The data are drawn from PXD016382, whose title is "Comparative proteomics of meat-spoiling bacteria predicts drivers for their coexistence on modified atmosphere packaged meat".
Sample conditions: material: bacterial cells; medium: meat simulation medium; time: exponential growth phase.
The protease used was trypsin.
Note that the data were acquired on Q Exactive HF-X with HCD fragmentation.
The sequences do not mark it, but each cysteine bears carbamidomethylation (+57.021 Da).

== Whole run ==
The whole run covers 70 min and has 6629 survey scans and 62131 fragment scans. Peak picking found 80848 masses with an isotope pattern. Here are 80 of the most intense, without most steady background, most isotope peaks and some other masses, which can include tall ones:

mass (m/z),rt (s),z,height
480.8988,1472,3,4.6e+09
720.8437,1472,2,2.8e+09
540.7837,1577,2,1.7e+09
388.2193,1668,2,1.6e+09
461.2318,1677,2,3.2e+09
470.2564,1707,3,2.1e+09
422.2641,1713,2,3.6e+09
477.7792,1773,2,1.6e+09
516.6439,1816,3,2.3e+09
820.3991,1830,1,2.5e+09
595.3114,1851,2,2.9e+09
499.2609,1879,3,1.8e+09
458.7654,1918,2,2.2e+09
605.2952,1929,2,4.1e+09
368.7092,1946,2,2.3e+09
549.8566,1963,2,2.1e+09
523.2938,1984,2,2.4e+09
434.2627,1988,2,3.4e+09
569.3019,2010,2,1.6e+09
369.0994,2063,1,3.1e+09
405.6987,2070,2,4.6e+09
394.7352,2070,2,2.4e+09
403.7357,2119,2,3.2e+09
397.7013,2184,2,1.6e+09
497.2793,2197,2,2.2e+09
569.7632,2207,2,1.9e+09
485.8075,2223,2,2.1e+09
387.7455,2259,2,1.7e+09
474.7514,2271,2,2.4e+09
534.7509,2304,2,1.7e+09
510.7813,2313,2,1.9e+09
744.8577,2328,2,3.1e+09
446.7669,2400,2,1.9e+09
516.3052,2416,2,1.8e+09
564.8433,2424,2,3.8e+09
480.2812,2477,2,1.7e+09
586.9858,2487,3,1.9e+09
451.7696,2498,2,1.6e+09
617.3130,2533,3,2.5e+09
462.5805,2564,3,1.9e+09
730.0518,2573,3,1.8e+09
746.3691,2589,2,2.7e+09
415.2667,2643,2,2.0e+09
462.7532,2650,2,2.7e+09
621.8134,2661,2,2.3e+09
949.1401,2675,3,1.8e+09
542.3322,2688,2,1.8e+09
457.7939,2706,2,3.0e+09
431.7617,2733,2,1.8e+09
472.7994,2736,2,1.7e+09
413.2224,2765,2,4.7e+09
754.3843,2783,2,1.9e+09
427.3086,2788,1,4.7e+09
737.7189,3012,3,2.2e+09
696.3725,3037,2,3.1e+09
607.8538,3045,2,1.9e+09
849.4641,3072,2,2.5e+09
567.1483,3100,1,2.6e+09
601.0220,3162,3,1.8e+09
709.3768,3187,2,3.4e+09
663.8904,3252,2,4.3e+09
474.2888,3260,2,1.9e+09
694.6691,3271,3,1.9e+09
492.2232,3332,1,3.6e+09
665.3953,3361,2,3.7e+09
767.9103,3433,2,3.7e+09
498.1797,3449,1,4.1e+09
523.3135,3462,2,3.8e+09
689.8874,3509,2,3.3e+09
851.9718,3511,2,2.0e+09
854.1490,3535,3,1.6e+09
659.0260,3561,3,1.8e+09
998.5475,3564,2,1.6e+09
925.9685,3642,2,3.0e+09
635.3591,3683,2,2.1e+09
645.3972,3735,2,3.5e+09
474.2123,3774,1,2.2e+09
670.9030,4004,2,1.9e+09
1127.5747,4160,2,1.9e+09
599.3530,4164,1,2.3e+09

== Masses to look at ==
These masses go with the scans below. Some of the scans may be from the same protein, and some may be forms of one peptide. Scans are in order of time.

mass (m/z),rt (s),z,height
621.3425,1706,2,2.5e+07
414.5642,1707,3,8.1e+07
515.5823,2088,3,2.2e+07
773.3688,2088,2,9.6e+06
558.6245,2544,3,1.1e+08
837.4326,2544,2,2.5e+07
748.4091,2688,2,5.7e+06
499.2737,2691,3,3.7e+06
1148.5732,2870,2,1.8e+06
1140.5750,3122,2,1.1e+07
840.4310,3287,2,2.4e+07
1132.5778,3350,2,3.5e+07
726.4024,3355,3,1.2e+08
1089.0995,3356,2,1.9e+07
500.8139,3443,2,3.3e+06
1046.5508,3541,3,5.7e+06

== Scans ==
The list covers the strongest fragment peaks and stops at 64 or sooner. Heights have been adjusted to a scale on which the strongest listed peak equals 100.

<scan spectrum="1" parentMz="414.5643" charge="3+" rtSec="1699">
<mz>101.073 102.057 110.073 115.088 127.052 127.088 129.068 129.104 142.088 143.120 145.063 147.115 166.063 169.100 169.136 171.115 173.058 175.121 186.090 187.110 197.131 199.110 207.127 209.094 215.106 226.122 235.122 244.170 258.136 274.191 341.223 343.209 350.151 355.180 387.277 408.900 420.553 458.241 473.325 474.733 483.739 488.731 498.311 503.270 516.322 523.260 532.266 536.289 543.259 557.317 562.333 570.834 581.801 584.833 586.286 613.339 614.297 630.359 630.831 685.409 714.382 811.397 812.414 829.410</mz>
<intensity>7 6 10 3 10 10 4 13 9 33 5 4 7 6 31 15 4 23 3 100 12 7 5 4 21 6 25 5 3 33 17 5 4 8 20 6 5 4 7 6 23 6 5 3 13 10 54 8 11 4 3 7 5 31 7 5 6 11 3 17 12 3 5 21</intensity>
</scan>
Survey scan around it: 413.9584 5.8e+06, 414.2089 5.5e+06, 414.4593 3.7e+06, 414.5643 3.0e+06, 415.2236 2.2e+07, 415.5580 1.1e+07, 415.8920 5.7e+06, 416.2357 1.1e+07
What it could be: {"GLGAGSNPDIGRK": "fairly high"}
Fragment assignments:
129.104 → y1-H2O
143.120 → a2
147.115 → y1
171.115 → b2
343.209 → y6++
473.325 → y4
536.289 → y11++
685.409 → y6

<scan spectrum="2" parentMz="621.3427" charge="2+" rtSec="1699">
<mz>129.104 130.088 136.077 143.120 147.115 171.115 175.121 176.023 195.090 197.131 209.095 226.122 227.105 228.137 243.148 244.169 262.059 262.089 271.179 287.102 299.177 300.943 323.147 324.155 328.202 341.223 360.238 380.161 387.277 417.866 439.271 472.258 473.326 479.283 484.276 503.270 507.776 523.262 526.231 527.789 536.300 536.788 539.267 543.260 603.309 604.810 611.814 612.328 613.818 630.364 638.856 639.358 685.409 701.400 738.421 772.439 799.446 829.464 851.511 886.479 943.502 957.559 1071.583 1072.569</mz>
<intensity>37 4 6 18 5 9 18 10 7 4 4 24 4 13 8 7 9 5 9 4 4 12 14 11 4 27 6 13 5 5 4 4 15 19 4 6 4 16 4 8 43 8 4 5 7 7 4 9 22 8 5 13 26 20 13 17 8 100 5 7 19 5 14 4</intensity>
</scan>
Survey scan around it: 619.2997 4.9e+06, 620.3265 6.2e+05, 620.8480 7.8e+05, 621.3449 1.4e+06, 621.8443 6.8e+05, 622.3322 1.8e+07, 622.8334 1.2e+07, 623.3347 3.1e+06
The same neutral mass as scan 1, in a different charge state and at about the same time. Recurring here: that scan's b2, y1, y4 and y6.
What it could be: {"GLGAGSNPDIGRK": "high"}
Fragment assignments:
129.104 → y1-H2O
130.088 → y1-NH3
143.120 → a2
147.115 → y1
171.115 → b2
228.137 → b3
271.179 → a4
299.177 → b4
360.238 → y3
472.258 → y9++
473.326 → y4
507.776 → y10++
539.267 → b7-H2O
612.328 → p-H2O++
685.409 → y6
799.446 → y7
886.479 → y8
943.502 → y9
1071.583 → y11

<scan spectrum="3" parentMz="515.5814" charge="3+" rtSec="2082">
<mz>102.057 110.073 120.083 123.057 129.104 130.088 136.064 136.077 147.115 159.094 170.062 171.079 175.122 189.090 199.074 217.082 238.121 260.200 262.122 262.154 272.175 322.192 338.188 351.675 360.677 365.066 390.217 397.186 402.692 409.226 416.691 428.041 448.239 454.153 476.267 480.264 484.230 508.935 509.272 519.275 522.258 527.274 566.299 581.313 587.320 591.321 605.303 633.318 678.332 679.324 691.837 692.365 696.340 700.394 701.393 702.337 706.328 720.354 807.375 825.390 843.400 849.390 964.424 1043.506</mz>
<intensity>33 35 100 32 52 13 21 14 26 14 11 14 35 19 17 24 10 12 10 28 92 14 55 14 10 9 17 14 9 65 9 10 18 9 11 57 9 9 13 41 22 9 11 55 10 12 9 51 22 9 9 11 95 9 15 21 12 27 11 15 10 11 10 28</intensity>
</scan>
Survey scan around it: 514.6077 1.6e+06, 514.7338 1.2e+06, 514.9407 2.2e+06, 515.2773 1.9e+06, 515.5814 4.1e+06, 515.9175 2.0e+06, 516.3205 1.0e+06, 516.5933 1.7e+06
What it could be: {"SRGFANSEDTAFSR": "high"}
Fragment assignments:
102.057 → E immonium
120.083 → F immonium
175.122 → y1
262.154 → y2
351.675 → b7-H2O++
360.677 → b7++
409.226 → y3
416.691 → b8-NH3++
448.239 → b4
480.264 → y4
519.275 → b5
581.313 → y5
633.318 → b6
678.332 → y6-H2O
696.340 → y6
702.337 → b7-H2O
720.354 → b7
807.375 → y7-H2O
825.390 → y7
849.390 → b8
964.424 → b9

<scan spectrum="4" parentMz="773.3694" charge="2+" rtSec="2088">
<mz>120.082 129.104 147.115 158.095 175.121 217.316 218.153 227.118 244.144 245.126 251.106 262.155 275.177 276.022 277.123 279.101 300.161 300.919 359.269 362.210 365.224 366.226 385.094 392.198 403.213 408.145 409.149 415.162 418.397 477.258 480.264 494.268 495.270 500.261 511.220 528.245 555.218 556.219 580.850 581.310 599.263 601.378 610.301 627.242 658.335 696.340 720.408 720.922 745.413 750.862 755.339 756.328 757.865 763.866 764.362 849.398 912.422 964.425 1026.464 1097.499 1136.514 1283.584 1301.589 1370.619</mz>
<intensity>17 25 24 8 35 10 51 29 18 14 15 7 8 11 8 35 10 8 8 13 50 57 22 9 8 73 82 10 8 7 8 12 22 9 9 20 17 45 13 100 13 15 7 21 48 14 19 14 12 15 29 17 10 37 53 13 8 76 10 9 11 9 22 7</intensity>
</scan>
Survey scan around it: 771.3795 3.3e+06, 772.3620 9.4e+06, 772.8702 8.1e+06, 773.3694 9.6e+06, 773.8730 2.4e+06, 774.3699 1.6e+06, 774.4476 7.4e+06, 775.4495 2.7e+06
What it could be: {"SRGFANSEDTAFSR at M+1": "high"}
Fragment assignments:
120.082 → F immonium
158.095 → y1-NH3
175.121 → y1
227.118 → b2-NH3
244.144 → b2
245.126 → y2-NH3
262.155 → y2
392.198 → y3-NH3
480.264 → y4
581.310 → y5
696.340 → y6
763.866 → p-H2O++
764.362 → p-NH3++
849.398 → b8
912.422 → y8
964.425 → b9
1026.464 → y9
1097.499 → y10
1136.514 → b11
1283.584 → b12
1301.589 → y12
1370.619 → b13

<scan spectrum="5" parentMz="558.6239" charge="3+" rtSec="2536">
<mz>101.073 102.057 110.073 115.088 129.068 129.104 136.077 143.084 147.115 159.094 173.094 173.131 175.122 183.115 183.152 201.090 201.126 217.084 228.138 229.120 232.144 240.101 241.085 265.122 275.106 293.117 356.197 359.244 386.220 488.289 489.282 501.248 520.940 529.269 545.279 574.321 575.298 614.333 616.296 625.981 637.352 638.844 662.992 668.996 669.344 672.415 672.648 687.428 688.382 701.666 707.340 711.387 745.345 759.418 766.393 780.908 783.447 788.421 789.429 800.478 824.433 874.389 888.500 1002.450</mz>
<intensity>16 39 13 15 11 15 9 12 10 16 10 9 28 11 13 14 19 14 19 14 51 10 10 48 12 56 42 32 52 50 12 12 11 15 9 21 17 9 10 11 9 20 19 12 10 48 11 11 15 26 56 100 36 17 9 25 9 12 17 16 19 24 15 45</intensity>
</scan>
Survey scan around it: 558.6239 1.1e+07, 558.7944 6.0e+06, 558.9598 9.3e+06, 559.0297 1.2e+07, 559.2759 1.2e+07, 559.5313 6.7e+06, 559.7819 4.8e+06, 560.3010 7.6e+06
What it could be: {"KAAEESEEQIAEALR": "high"}
Fragment assignments:
101.073 → Q immonium
102.057 → E immonium
175.122 → y1
183.115 → b2-NH3
359.244 → y3
488.289 → y4
529.269 → b5
616.296 → b6
672.415 → y6
745.345 → b7
783.447 → y7-NH3
800.478 → y7
874.389 → b8
1002.450 → b9

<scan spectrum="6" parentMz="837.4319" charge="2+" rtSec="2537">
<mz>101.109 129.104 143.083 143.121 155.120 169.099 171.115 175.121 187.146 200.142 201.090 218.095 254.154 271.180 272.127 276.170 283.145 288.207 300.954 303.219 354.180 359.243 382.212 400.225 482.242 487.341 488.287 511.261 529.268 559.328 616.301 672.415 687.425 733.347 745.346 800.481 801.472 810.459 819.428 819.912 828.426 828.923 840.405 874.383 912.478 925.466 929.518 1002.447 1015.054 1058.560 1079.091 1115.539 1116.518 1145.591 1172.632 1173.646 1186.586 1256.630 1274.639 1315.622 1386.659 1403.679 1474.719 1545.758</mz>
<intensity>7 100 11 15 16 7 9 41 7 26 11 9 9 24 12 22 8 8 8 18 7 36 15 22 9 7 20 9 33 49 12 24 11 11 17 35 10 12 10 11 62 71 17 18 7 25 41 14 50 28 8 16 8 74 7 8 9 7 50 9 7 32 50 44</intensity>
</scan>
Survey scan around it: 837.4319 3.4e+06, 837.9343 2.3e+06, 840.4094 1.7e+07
Same neutral mass as scan 5, at another charge and at about the same time. Shared peaks include scan 5's b7, b8, b9, y1, y3, y4, y6 and y7.
What it could be: {"KAAEESEEQIAEALR": "high"}
Fragment assignments:
101.109 → a1
143.083 → internal-AA
175.121 → y1
200.142 → b2
201.090 → internal-AE
254.154 → b3-NH3
271.180 → b3
272.127 → internal-AAE
288.207 → y2
359.243 → y3
382.212 → b4-H2O
400.225 → b4
488.287 → y4
511.261 → b5-H2O
529.268 → b5
559.328 → y5
616.301 → b6
672.415 → y6
745.346 → b7
800.481 → y7
828.426 → p-H2O++
828.923 → p-NH3++
874.383 → b8
929.518 → y8
1002.447 → b9
1058.560 → y9
1115.539 → b10
1145.591 → y10
1186.586 → b11
1256.630 → y11-H2O
1274.639 → y11
1315.622 → b12
1386.659 → b13
1403.679 → y12
1474.719 → y13
1545.758 → y14

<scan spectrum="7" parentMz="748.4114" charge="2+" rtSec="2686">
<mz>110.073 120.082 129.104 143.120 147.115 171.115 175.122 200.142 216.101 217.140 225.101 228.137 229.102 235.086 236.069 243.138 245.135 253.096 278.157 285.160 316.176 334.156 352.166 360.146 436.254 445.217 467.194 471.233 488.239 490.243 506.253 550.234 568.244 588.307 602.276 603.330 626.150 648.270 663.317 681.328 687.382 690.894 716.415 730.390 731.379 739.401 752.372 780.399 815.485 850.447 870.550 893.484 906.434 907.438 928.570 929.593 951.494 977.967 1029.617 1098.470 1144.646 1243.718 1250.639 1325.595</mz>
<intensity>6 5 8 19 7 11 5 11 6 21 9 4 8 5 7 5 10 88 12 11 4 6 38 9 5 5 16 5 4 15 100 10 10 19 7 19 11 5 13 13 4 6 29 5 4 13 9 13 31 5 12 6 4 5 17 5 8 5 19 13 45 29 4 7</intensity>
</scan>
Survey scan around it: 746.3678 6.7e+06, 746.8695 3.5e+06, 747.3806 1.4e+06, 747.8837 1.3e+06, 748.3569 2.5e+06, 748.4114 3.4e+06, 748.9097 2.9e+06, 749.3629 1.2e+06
What it could be: {"DHVDTLVIISNNR": "fairly high"}
Fragment assignments:
110.073 → H immonium
175.122 → y1
225.101 → a2
235.086 → b2-H2O
253.096 → b2
334.156 → b3-H2O
352.166 → b3
467.194 → b4
490.243 → y4
550.234 → b5-H2O
568.244 → b5
603.330 → y5
663.317 → b6-H2O
681.328 → b6
690.894 → y12++
716.415 → y6
739.401 → p-H2O++
780.399 → b7
815.485 → y7
893.484 → b8
928.570 → y8
1029.617 → y9
1144.646 → y10
1243.718 → y11
Likely co-fragmented peptide: MIAEVTYVPAGDTK (2+, m/z 747.89): y1 147.115, b2 245.135, b4 445.217, y6 588.307, y8 850.447, y9 951.494, y12 1250.639

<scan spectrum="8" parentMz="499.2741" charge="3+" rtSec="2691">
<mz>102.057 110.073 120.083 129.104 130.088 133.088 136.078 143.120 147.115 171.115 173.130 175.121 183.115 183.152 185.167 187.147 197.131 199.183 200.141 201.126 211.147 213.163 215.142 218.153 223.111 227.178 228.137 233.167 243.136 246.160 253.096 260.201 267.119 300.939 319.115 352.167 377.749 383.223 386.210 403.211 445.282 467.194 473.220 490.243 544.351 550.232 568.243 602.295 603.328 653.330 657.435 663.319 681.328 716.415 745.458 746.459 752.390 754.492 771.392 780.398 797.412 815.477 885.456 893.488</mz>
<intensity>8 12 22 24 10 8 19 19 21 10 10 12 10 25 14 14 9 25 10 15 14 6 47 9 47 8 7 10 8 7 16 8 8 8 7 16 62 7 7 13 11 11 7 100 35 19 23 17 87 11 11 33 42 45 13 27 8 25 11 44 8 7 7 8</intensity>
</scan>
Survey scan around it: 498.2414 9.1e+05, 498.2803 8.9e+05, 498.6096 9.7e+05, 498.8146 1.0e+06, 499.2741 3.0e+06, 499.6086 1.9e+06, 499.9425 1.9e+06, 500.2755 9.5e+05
Same neutral mass as scan 7, at another charge and at about the same time. Recurring here: that scan's b6, b7, b8, y1, y4, y5, y6 and y7.
What it could be: {"DHVDTLVIISNNR": "high"}
Fragment assignments:
110.073 → H immonium
173.130 → internal-IS-CO
175.121 → y1
183.115 → internal-IS-H2O
185.167 → internal-LV-CO
187.147 → internal-TL-CO
197.131 → internal-TL-H2O
199.183 → internal-II-CO
201.126 → internal-IS
213.163 → internal-LV
215.142 → internal-TL
227.178 → internal-II
253.096 → b2
352.167 → b3
403.211 → y3
467.194 → b4
473.220 → y4-NH3
490.243 → y4
550.232 → b5-H2O
568.243 → b5
603.328 → y5
653.330 → a6
663.319 → b6-H2O
681.328 → b6
716.415 → y6
780.398 → b7
815.477 → y7
893.488 → b8

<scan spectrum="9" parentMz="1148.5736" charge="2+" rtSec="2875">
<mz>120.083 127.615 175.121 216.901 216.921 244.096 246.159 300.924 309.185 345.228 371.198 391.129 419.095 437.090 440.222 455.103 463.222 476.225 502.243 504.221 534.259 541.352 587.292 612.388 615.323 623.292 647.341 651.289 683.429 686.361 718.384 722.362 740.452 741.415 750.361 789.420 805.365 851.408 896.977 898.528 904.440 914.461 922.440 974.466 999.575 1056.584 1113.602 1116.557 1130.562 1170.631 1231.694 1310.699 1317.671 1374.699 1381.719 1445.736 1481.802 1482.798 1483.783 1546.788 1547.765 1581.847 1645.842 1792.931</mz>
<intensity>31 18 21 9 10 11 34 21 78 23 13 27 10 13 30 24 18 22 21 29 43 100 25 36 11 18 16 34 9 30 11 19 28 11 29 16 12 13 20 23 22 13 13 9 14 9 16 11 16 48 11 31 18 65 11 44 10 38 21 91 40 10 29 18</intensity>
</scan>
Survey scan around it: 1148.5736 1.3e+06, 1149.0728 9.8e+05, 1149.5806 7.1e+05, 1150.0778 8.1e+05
What it could be: {"GADM(ox)IFVTAGM(ox)GGGTGTGAAPVVAR": "high"}
Fragment assignments:
120.083 → F immonium
175.121 → y1
244.096 → b3
246.159 → y2
345.228 → y3
391.129 → b4
440.222 → b5-CH4SO
476.225 → a5
504.221 → b5
541.352 → y5
587.292 → b6-CH4SO
612.388 → y6
623.292 → a6
651.289 → b6
683.429 → y7
686.361 → b7-CH4SO
722.362 → a7
740.452 → y8
750.361 → b7
851.408 → b8
896.977 → y20++
898.528 → y10
904.440 → b9-H2O
922.440 → b9
999.575 → y11
1056.584 → y12
1113.602 → y13
1170.631 → y14
1310.699 → y16-CH4SO
1317.671 → y15
1374.699 → y16
1445.736 → y17
1546.788 → y18
1581.847 → y19-CH4SO
1645.842 → y19
1792.931 → y20

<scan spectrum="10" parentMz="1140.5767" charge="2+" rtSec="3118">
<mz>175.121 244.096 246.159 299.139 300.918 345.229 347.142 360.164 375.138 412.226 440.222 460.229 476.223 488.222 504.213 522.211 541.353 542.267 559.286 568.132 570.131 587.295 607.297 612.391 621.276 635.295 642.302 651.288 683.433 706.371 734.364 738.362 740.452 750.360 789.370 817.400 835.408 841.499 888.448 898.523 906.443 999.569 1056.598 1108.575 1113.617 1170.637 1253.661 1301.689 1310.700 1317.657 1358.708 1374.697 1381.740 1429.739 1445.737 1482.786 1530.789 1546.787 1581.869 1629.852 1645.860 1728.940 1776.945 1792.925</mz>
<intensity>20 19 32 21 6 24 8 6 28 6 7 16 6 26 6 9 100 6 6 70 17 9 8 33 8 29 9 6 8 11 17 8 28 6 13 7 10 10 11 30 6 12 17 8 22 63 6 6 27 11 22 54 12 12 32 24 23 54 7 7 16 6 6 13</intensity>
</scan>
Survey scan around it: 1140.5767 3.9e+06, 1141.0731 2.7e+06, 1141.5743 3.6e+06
Compared with scan 9, this peptide measures about 15.99 Da lighter. Shared peaks include that scan's y12, y13, y14, y16, y17, y18, y19 and y20. Shifted by that mass: that scan's b4 to 375.138, b5 to 488.222, b6 to 635.295, b7 to 734.364, b8 to 835.408.
What it could be: {"GADMIFVTAGM(ox)GGGTGTGAAPVVAR": "high"}
Fragment assignments:
175.121 → y1
244.096 → b3
246.159 → y2
345.229 → y3
347.142 → a4
360.164 → internal-DMI
375.138 → b4
460.229 → a5
488.222 → b5
541.353 → y5
607.297 → a6
612.391 → y6
635.295 → b6
683.433 → y7
706.371 → a7
734.364 → b7
740.452 → y8
817.400 → b8-H2O
835.408 → b8
841.499 → y9
888.448 → y20-NH3++
898.523 → y10
906.443 → b9
999.569 → y11
1056.598 → y12
1108.575 → p-CH4SO++
1113.617 → y13
1170.637 → y14
1310.700 → y16-CH4SO
1374.697 → y16
1381.740 → y17-CH4SO
1445.737 → y17
1482.786 → y18-CH4SO
1546.787 → y18
1645.860 → y19
1792.925 → y20

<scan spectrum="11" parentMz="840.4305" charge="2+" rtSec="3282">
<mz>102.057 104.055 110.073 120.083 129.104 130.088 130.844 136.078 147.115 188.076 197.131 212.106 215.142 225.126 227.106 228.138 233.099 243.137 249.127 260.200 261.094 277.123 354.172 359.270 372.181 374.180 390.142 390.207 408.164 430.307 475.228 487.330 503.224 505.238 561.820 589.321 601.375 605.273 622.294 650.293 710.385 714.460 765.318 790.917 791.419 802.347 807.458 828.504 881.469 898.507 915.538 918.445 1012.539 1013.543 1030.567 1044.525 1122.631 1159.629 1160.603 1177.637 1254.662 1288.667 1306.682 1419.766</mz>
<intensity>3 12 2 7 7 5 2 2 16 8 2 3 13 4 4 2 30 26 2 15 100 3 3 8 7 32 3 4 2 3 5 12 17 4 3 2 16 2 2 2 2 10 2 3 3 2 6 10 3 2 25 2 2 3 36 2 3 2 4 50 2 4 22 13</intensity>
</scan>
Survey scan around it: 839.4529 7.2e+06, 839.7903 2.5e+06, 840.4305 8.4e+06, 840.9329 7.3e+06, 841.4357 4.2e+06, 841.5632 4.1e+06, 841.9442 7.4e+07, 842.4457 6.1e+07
What it could be: {"MELEFDSNLNGAVIK": "high"}
Fragment assignments:
102.057 → E immonium
104.055 → M immonium
120.083 → F immonium
129.104 → y1-H2O
130.088 → y1-NH3
147.115 → y1
215.142 → internal-EL-CO
225.126 → internal-EL-H2O
228.138 → internal-NL
233.099 → a2
243.137 → internal-EL
249.127 → internal-EF-CO
260.200 → y2
261.094 → b2
277.123 → internal-EF
354.172 → internal-ELE-H2O
359.270 → y3
372.181 → internal-ELE
374.180 → b3
390.207 → internal-LEF
430.307 → y4
475.228 → a4
487.330 → y5
503.224 → b4
505.238 → internal-LEFD
589.321 → y11++
601.375 → y6
650.293 → b5
710.385 → y13++
714.460 → y7
765.318 → b6
828.504 → y8
898.507 → y9-NH3
915.538 → y9
1013.543 → y10-NH3
1030.567 → y10
1159.629 → y11-H2O
1160.603 → y11-NH3
1177.637 → y11
1288.667 → y12-H2O
1306.682 → y12
1419.766 → y13

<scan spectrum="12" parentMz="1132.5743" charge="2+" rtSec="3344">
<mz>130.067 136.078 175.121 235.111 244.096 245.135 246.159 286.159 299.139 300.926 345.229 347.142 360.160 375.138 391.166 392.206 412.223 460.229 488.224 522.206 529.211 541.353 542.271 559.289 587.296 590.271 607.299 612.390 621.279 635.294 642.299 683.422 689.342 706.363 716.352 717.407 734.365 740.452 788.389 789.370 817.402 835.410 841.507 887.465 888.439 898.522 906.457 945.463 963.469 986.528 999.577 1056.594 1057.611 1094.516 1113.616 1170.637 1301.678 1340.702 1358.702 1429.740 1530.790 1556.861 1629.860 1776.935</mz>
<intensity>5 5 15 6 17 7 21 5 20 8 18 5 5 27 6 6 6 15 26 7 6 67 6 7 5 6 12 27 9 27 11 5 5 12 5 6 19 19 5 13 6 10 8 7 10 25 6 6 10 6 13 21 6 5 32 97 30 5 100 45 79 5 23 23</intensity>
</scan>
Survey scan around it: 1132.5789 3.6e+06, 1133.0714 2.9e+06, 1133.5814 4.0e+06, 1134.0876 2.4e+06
Against scan 10, the neutral mass is about 16.00 Da lighter. The peaks in common include scan 10's y6, y8, y9, y10, y11, y12, y13 and y14. Shifted by that mass: that scan's y16 to 1358.702, y17 to 1429.740, y18 to 1530.790, y19 to 1629.860, y20 to 1776.935.
What it could be: {"GADMIFVTAGMGGGTGTGAAPVVAR": "high"}
Fragment assignments:
175.121 → y1
244.096 → b3
245.135 → internal-MI
246.159 → y2
345.229 → y3
347.142 → a4
375.138 → b4
392.206 → internal-MIF
460.229 → a5
488.224 → b5
541.353 → y5
607.299 → a6
612.390 → y6
635.294 → b6
706.363 → y17-H2O++
716.352 → b7-H2O
734.365 → b7
740.452 → y8
817.402 → b8-H2O
835.410 → b8
841.507 → y9
888.439 → b9-H2O
898.522 → y10
906.457 → b9
945.463 → b10-H2O
963.469 → b10
999.577 → y11
1056.594 → y12
1094.516 → b11
1113.616 → y13
1170.637 → y14
1301.678 → y15
1340.702 → y16-H2O
1358.702 → y16
1429.740 → y17
1530.790 → y18
1629.860 → y19
1776.935 → y20

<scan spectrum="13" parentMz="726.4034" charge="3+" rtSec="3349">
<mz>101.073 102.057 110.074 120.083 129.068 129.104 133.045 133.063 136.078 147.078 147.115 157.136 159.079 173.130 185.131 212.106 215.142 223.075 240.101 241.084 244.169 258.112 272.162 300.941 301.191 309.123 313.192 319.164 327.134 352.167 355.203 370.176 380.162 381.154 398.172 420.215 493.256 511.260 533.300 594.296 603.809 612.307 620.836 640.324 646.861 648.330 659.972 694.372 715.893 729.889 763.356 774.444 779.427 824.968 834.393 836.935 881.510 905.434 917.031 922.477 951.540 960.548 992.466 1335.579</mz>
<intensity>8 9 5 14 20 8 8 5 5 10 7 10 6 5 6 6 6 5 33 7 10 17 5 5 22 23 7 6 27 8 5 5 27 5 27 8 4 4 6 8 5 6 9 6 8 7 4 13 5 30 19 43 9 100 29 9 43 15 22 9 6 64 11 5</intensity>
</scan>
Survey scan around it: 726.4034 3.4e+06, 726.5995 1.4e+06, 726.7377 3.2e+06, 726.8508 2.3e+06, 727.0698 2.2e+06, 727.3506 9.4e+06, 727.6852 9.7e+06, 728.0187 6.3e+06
What it could be: {"EQSALTVGVITRPFTFEGPK": "high"}
Fragment assignments:
101.073 → Q immonium
102.057 → a1
120.083 → F immonium
129.104 → y1-H2O
147.115 → y1
157.136 → internal-AL-CO
159.079 → internal-SA
185.131 → internal-AL
215.142 → internal-LT
240.101 → b2-H2O
241.084 → b2-NH3
244.169 → y2
258.112 → b2
272.162 → internal-SAL
301.191 → y3
327.134 → b3-H2O
398.172 → b4-H2O
511.260 → b5-H2O
612.307 → b6-H2O
646.861 → y11++
774.444 → y14++
824.968 → y15++
881.510 → y16++
917.031 → y17++
922.477 → y8
951.540 → y18-H2O++
960.548 → y18++

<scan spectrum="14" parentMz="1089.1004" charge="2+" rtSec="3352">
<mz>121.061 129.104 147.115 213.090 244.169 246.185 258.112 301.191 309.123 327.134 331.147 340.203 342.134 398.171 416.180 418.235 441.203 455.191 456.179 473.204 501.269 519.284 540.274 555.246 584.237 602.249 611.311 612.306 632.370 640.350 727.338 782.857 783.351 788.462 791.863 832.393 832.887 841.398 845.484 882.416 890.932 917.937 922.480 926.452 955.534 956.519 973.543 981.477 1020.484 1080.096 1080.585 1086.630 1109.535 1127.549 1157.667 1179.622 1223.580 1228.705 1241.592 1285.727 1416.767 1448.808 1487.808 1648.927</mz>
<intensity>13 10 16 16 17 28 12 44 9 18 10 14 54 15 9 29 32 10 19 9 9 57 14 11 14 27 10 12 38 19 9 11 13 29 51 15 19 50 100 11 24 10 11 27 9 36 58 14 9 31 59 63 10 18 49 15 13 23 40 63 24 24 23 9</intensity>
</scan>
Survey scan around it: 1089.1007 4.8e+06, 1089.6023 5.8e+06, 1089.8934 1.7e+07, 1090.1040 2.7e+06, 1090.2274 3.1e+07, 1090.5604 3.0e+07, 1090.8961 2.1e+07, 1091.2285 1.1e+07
The same neutral mass as scan 13, at another charge and at about the same time. The peaks in common include that scan's b2, y1, y2, y3 and y8.
What it could be: {"EQSALTVGVITRPFTFEGPK": "fairly high"}
Fragment assignments:
129.104 → y1-H2O
147.115 → y1
244.169 → y2
258.112 → b2
301.191 → y3
327.134 → b3-H2O
398.171 → b4-H2O
416.180 → b4
612.306 → b6-H2O
922.480 → y8
1080.096 → p-H2O++
1080.585 → p-NH3++
1179.622 → y10
1448.808 → y13
1648.927 → y15

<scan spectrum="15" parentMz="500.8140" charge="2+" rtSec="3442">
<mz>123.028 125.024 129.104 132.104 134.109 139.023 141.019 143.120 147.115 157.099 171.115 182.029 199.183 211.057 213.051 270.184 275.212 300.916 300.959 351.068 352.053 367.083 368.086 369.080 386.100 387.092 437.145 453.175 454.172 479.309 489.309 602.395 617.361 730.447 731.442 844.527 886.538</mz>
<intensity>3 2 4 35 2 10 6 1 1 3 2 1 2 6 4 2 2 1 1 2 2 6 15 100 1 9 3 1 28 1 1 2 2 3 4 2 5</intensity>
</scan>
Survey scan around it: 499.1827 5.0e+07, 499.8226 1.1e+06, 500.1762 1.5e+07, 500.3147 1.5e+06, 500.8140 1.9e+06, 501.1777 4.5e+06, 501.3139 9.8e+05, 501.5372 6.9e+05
What it could be: {"(carb)-LLEIVDKK": "low"}
Fragment assignments:
129.104 → a1
147.115 → y1
157.099 → b1
270.184 → b2
275.212 → y2
489.309 → y4
602.395 → y5
731.442 → y6
844.527 → y7

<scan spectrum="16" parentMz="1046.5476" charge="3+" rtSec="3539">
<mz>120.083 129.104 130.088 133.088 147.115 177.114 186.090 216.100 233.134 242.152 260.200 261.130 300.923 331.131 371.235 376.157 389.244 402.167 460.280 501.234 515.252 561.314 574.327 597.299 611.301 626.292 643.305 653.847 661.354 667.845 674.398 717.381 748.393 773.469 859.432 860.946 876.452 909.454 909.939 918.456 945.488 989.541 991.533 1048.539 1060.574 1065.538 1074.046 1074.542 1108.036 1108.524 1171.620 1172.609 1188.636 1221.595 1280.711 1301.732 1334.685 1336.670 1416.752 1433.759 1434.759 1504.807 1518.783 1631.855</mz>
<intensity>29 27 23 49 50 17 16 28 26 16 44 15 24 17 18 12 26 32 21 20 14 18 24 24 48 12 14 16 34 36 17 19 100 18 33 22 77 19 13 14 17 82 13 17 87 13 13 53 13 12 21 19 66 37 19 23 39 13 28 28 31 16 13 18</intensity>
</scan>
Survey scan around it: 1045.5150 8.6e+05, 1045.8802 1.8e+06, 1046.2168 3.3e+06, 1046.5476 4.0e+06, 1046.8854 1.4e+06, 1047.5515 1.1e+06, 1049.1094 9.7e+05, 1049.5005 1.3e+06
What it could be: {"M(ox)IDEGVKGVEFIVANTDIQALQSSNAEIK at M+2": "fairly high", "M(ox)IDEGVKGVEFIVAN(deam)TDIQALQSSNAEIK at M+1": "very low"}
Either deamidation, or the instrument picked a heavier isotope.
Fragment assignments (first sequence):
120.083 → F immonium
129.104 → y1-H2O
130.088 → y1-NH3
147.115 → y1
186.090 → internal-AN
216.100 → internal-NT
233.134 → a2
242.152 → internal-IQ
260.200 → y2
261.130 → b2
331.131 → internal-NTD
371.235 → y3-H2O
376.157 → b3
389.244 → y3
402.167 → internal-ANTD
460.280 → y4
574.327 → y5
597.299 → b6-CH4SO
611.301 → b11++
661.354 → y6
667.845 → b12++
717.381 → b13++
748.393 → y7
859.432 → y8-NH3
876.452 → y8
909.454 → b17-NH3++
945.488 → b9
989.541 → y9
1060.574 → y10
1065.538 → b20-NH3++
1074.046 → b20++
1074.542 → b20++ isotope
1171.620 → y11-NH3
1188.636 → y11
1221.595 → b11
1301.732 → y12
1334.685 → b12
1416.752 → y13
1433.759 → b13
1434.759 → b13 isotope
1504.807 → b14
1631.855 → y15

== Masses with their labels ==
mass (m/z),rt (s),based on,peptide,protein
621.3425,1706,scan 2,GLGAGSNPDIGRK,ftsZ
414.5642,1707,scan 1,GLGAGSNPDIGRK,ftsZ
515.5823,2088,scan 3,SRGFANSEDTAFSR,ftsZ
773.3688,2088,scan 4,SRGFANSEDTAFSR at M+1,ftsZ
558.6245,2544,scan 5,KAAEESEEQIAEALR,ftsZ
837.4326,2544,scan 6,KAAEESEEQIAEALR,ftsZ
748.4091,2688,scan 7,DHVDTLVIISNNR,ftsZ
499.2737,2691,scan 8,DHVDTLVIISNNR,ftsZ
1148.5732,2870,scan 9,GADM(ox)IFVTAGM(ox)GGGTGTGAAPVVAR,ftsZ
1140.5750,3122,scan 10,GADMIFVTAGM(ox)GGGTGTGAAPVVAR,ftsZ
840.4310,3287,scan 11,MELEFDSNLNGAVIK,ftsZ
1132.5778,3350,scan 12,GADMIFVTAGMGGGTGTGAAPVVAR,ftsZ
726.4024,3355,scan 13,EQSALTVGVITRPFTFEGPK,ftsZ
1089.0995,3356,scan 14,EQSALTVGVITRPFTFEGPK,ftsZ
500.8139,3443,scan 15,(carb)-LLEIVDKK (only a guess),"ftsZ, if the peptide is right"
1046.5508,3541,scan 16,M(ox)IDEGVKGVEFIVANTDIQALQSSNAEIK at M+2,ftsZ

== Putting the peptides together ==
- Scans 1, 2, 3, 4, 5, 6, 7, 8, 9, 10, 11, 12, 13, 14 and 16: 8 peptides of Cell division protein FtsZ (ftsZ, A0AAW9K2R4). These scans cover residues 1-15, 30-58, 68-119, 123-142, 156-168 and 330-343 of its 424 residues. Scan 15 may belong here too.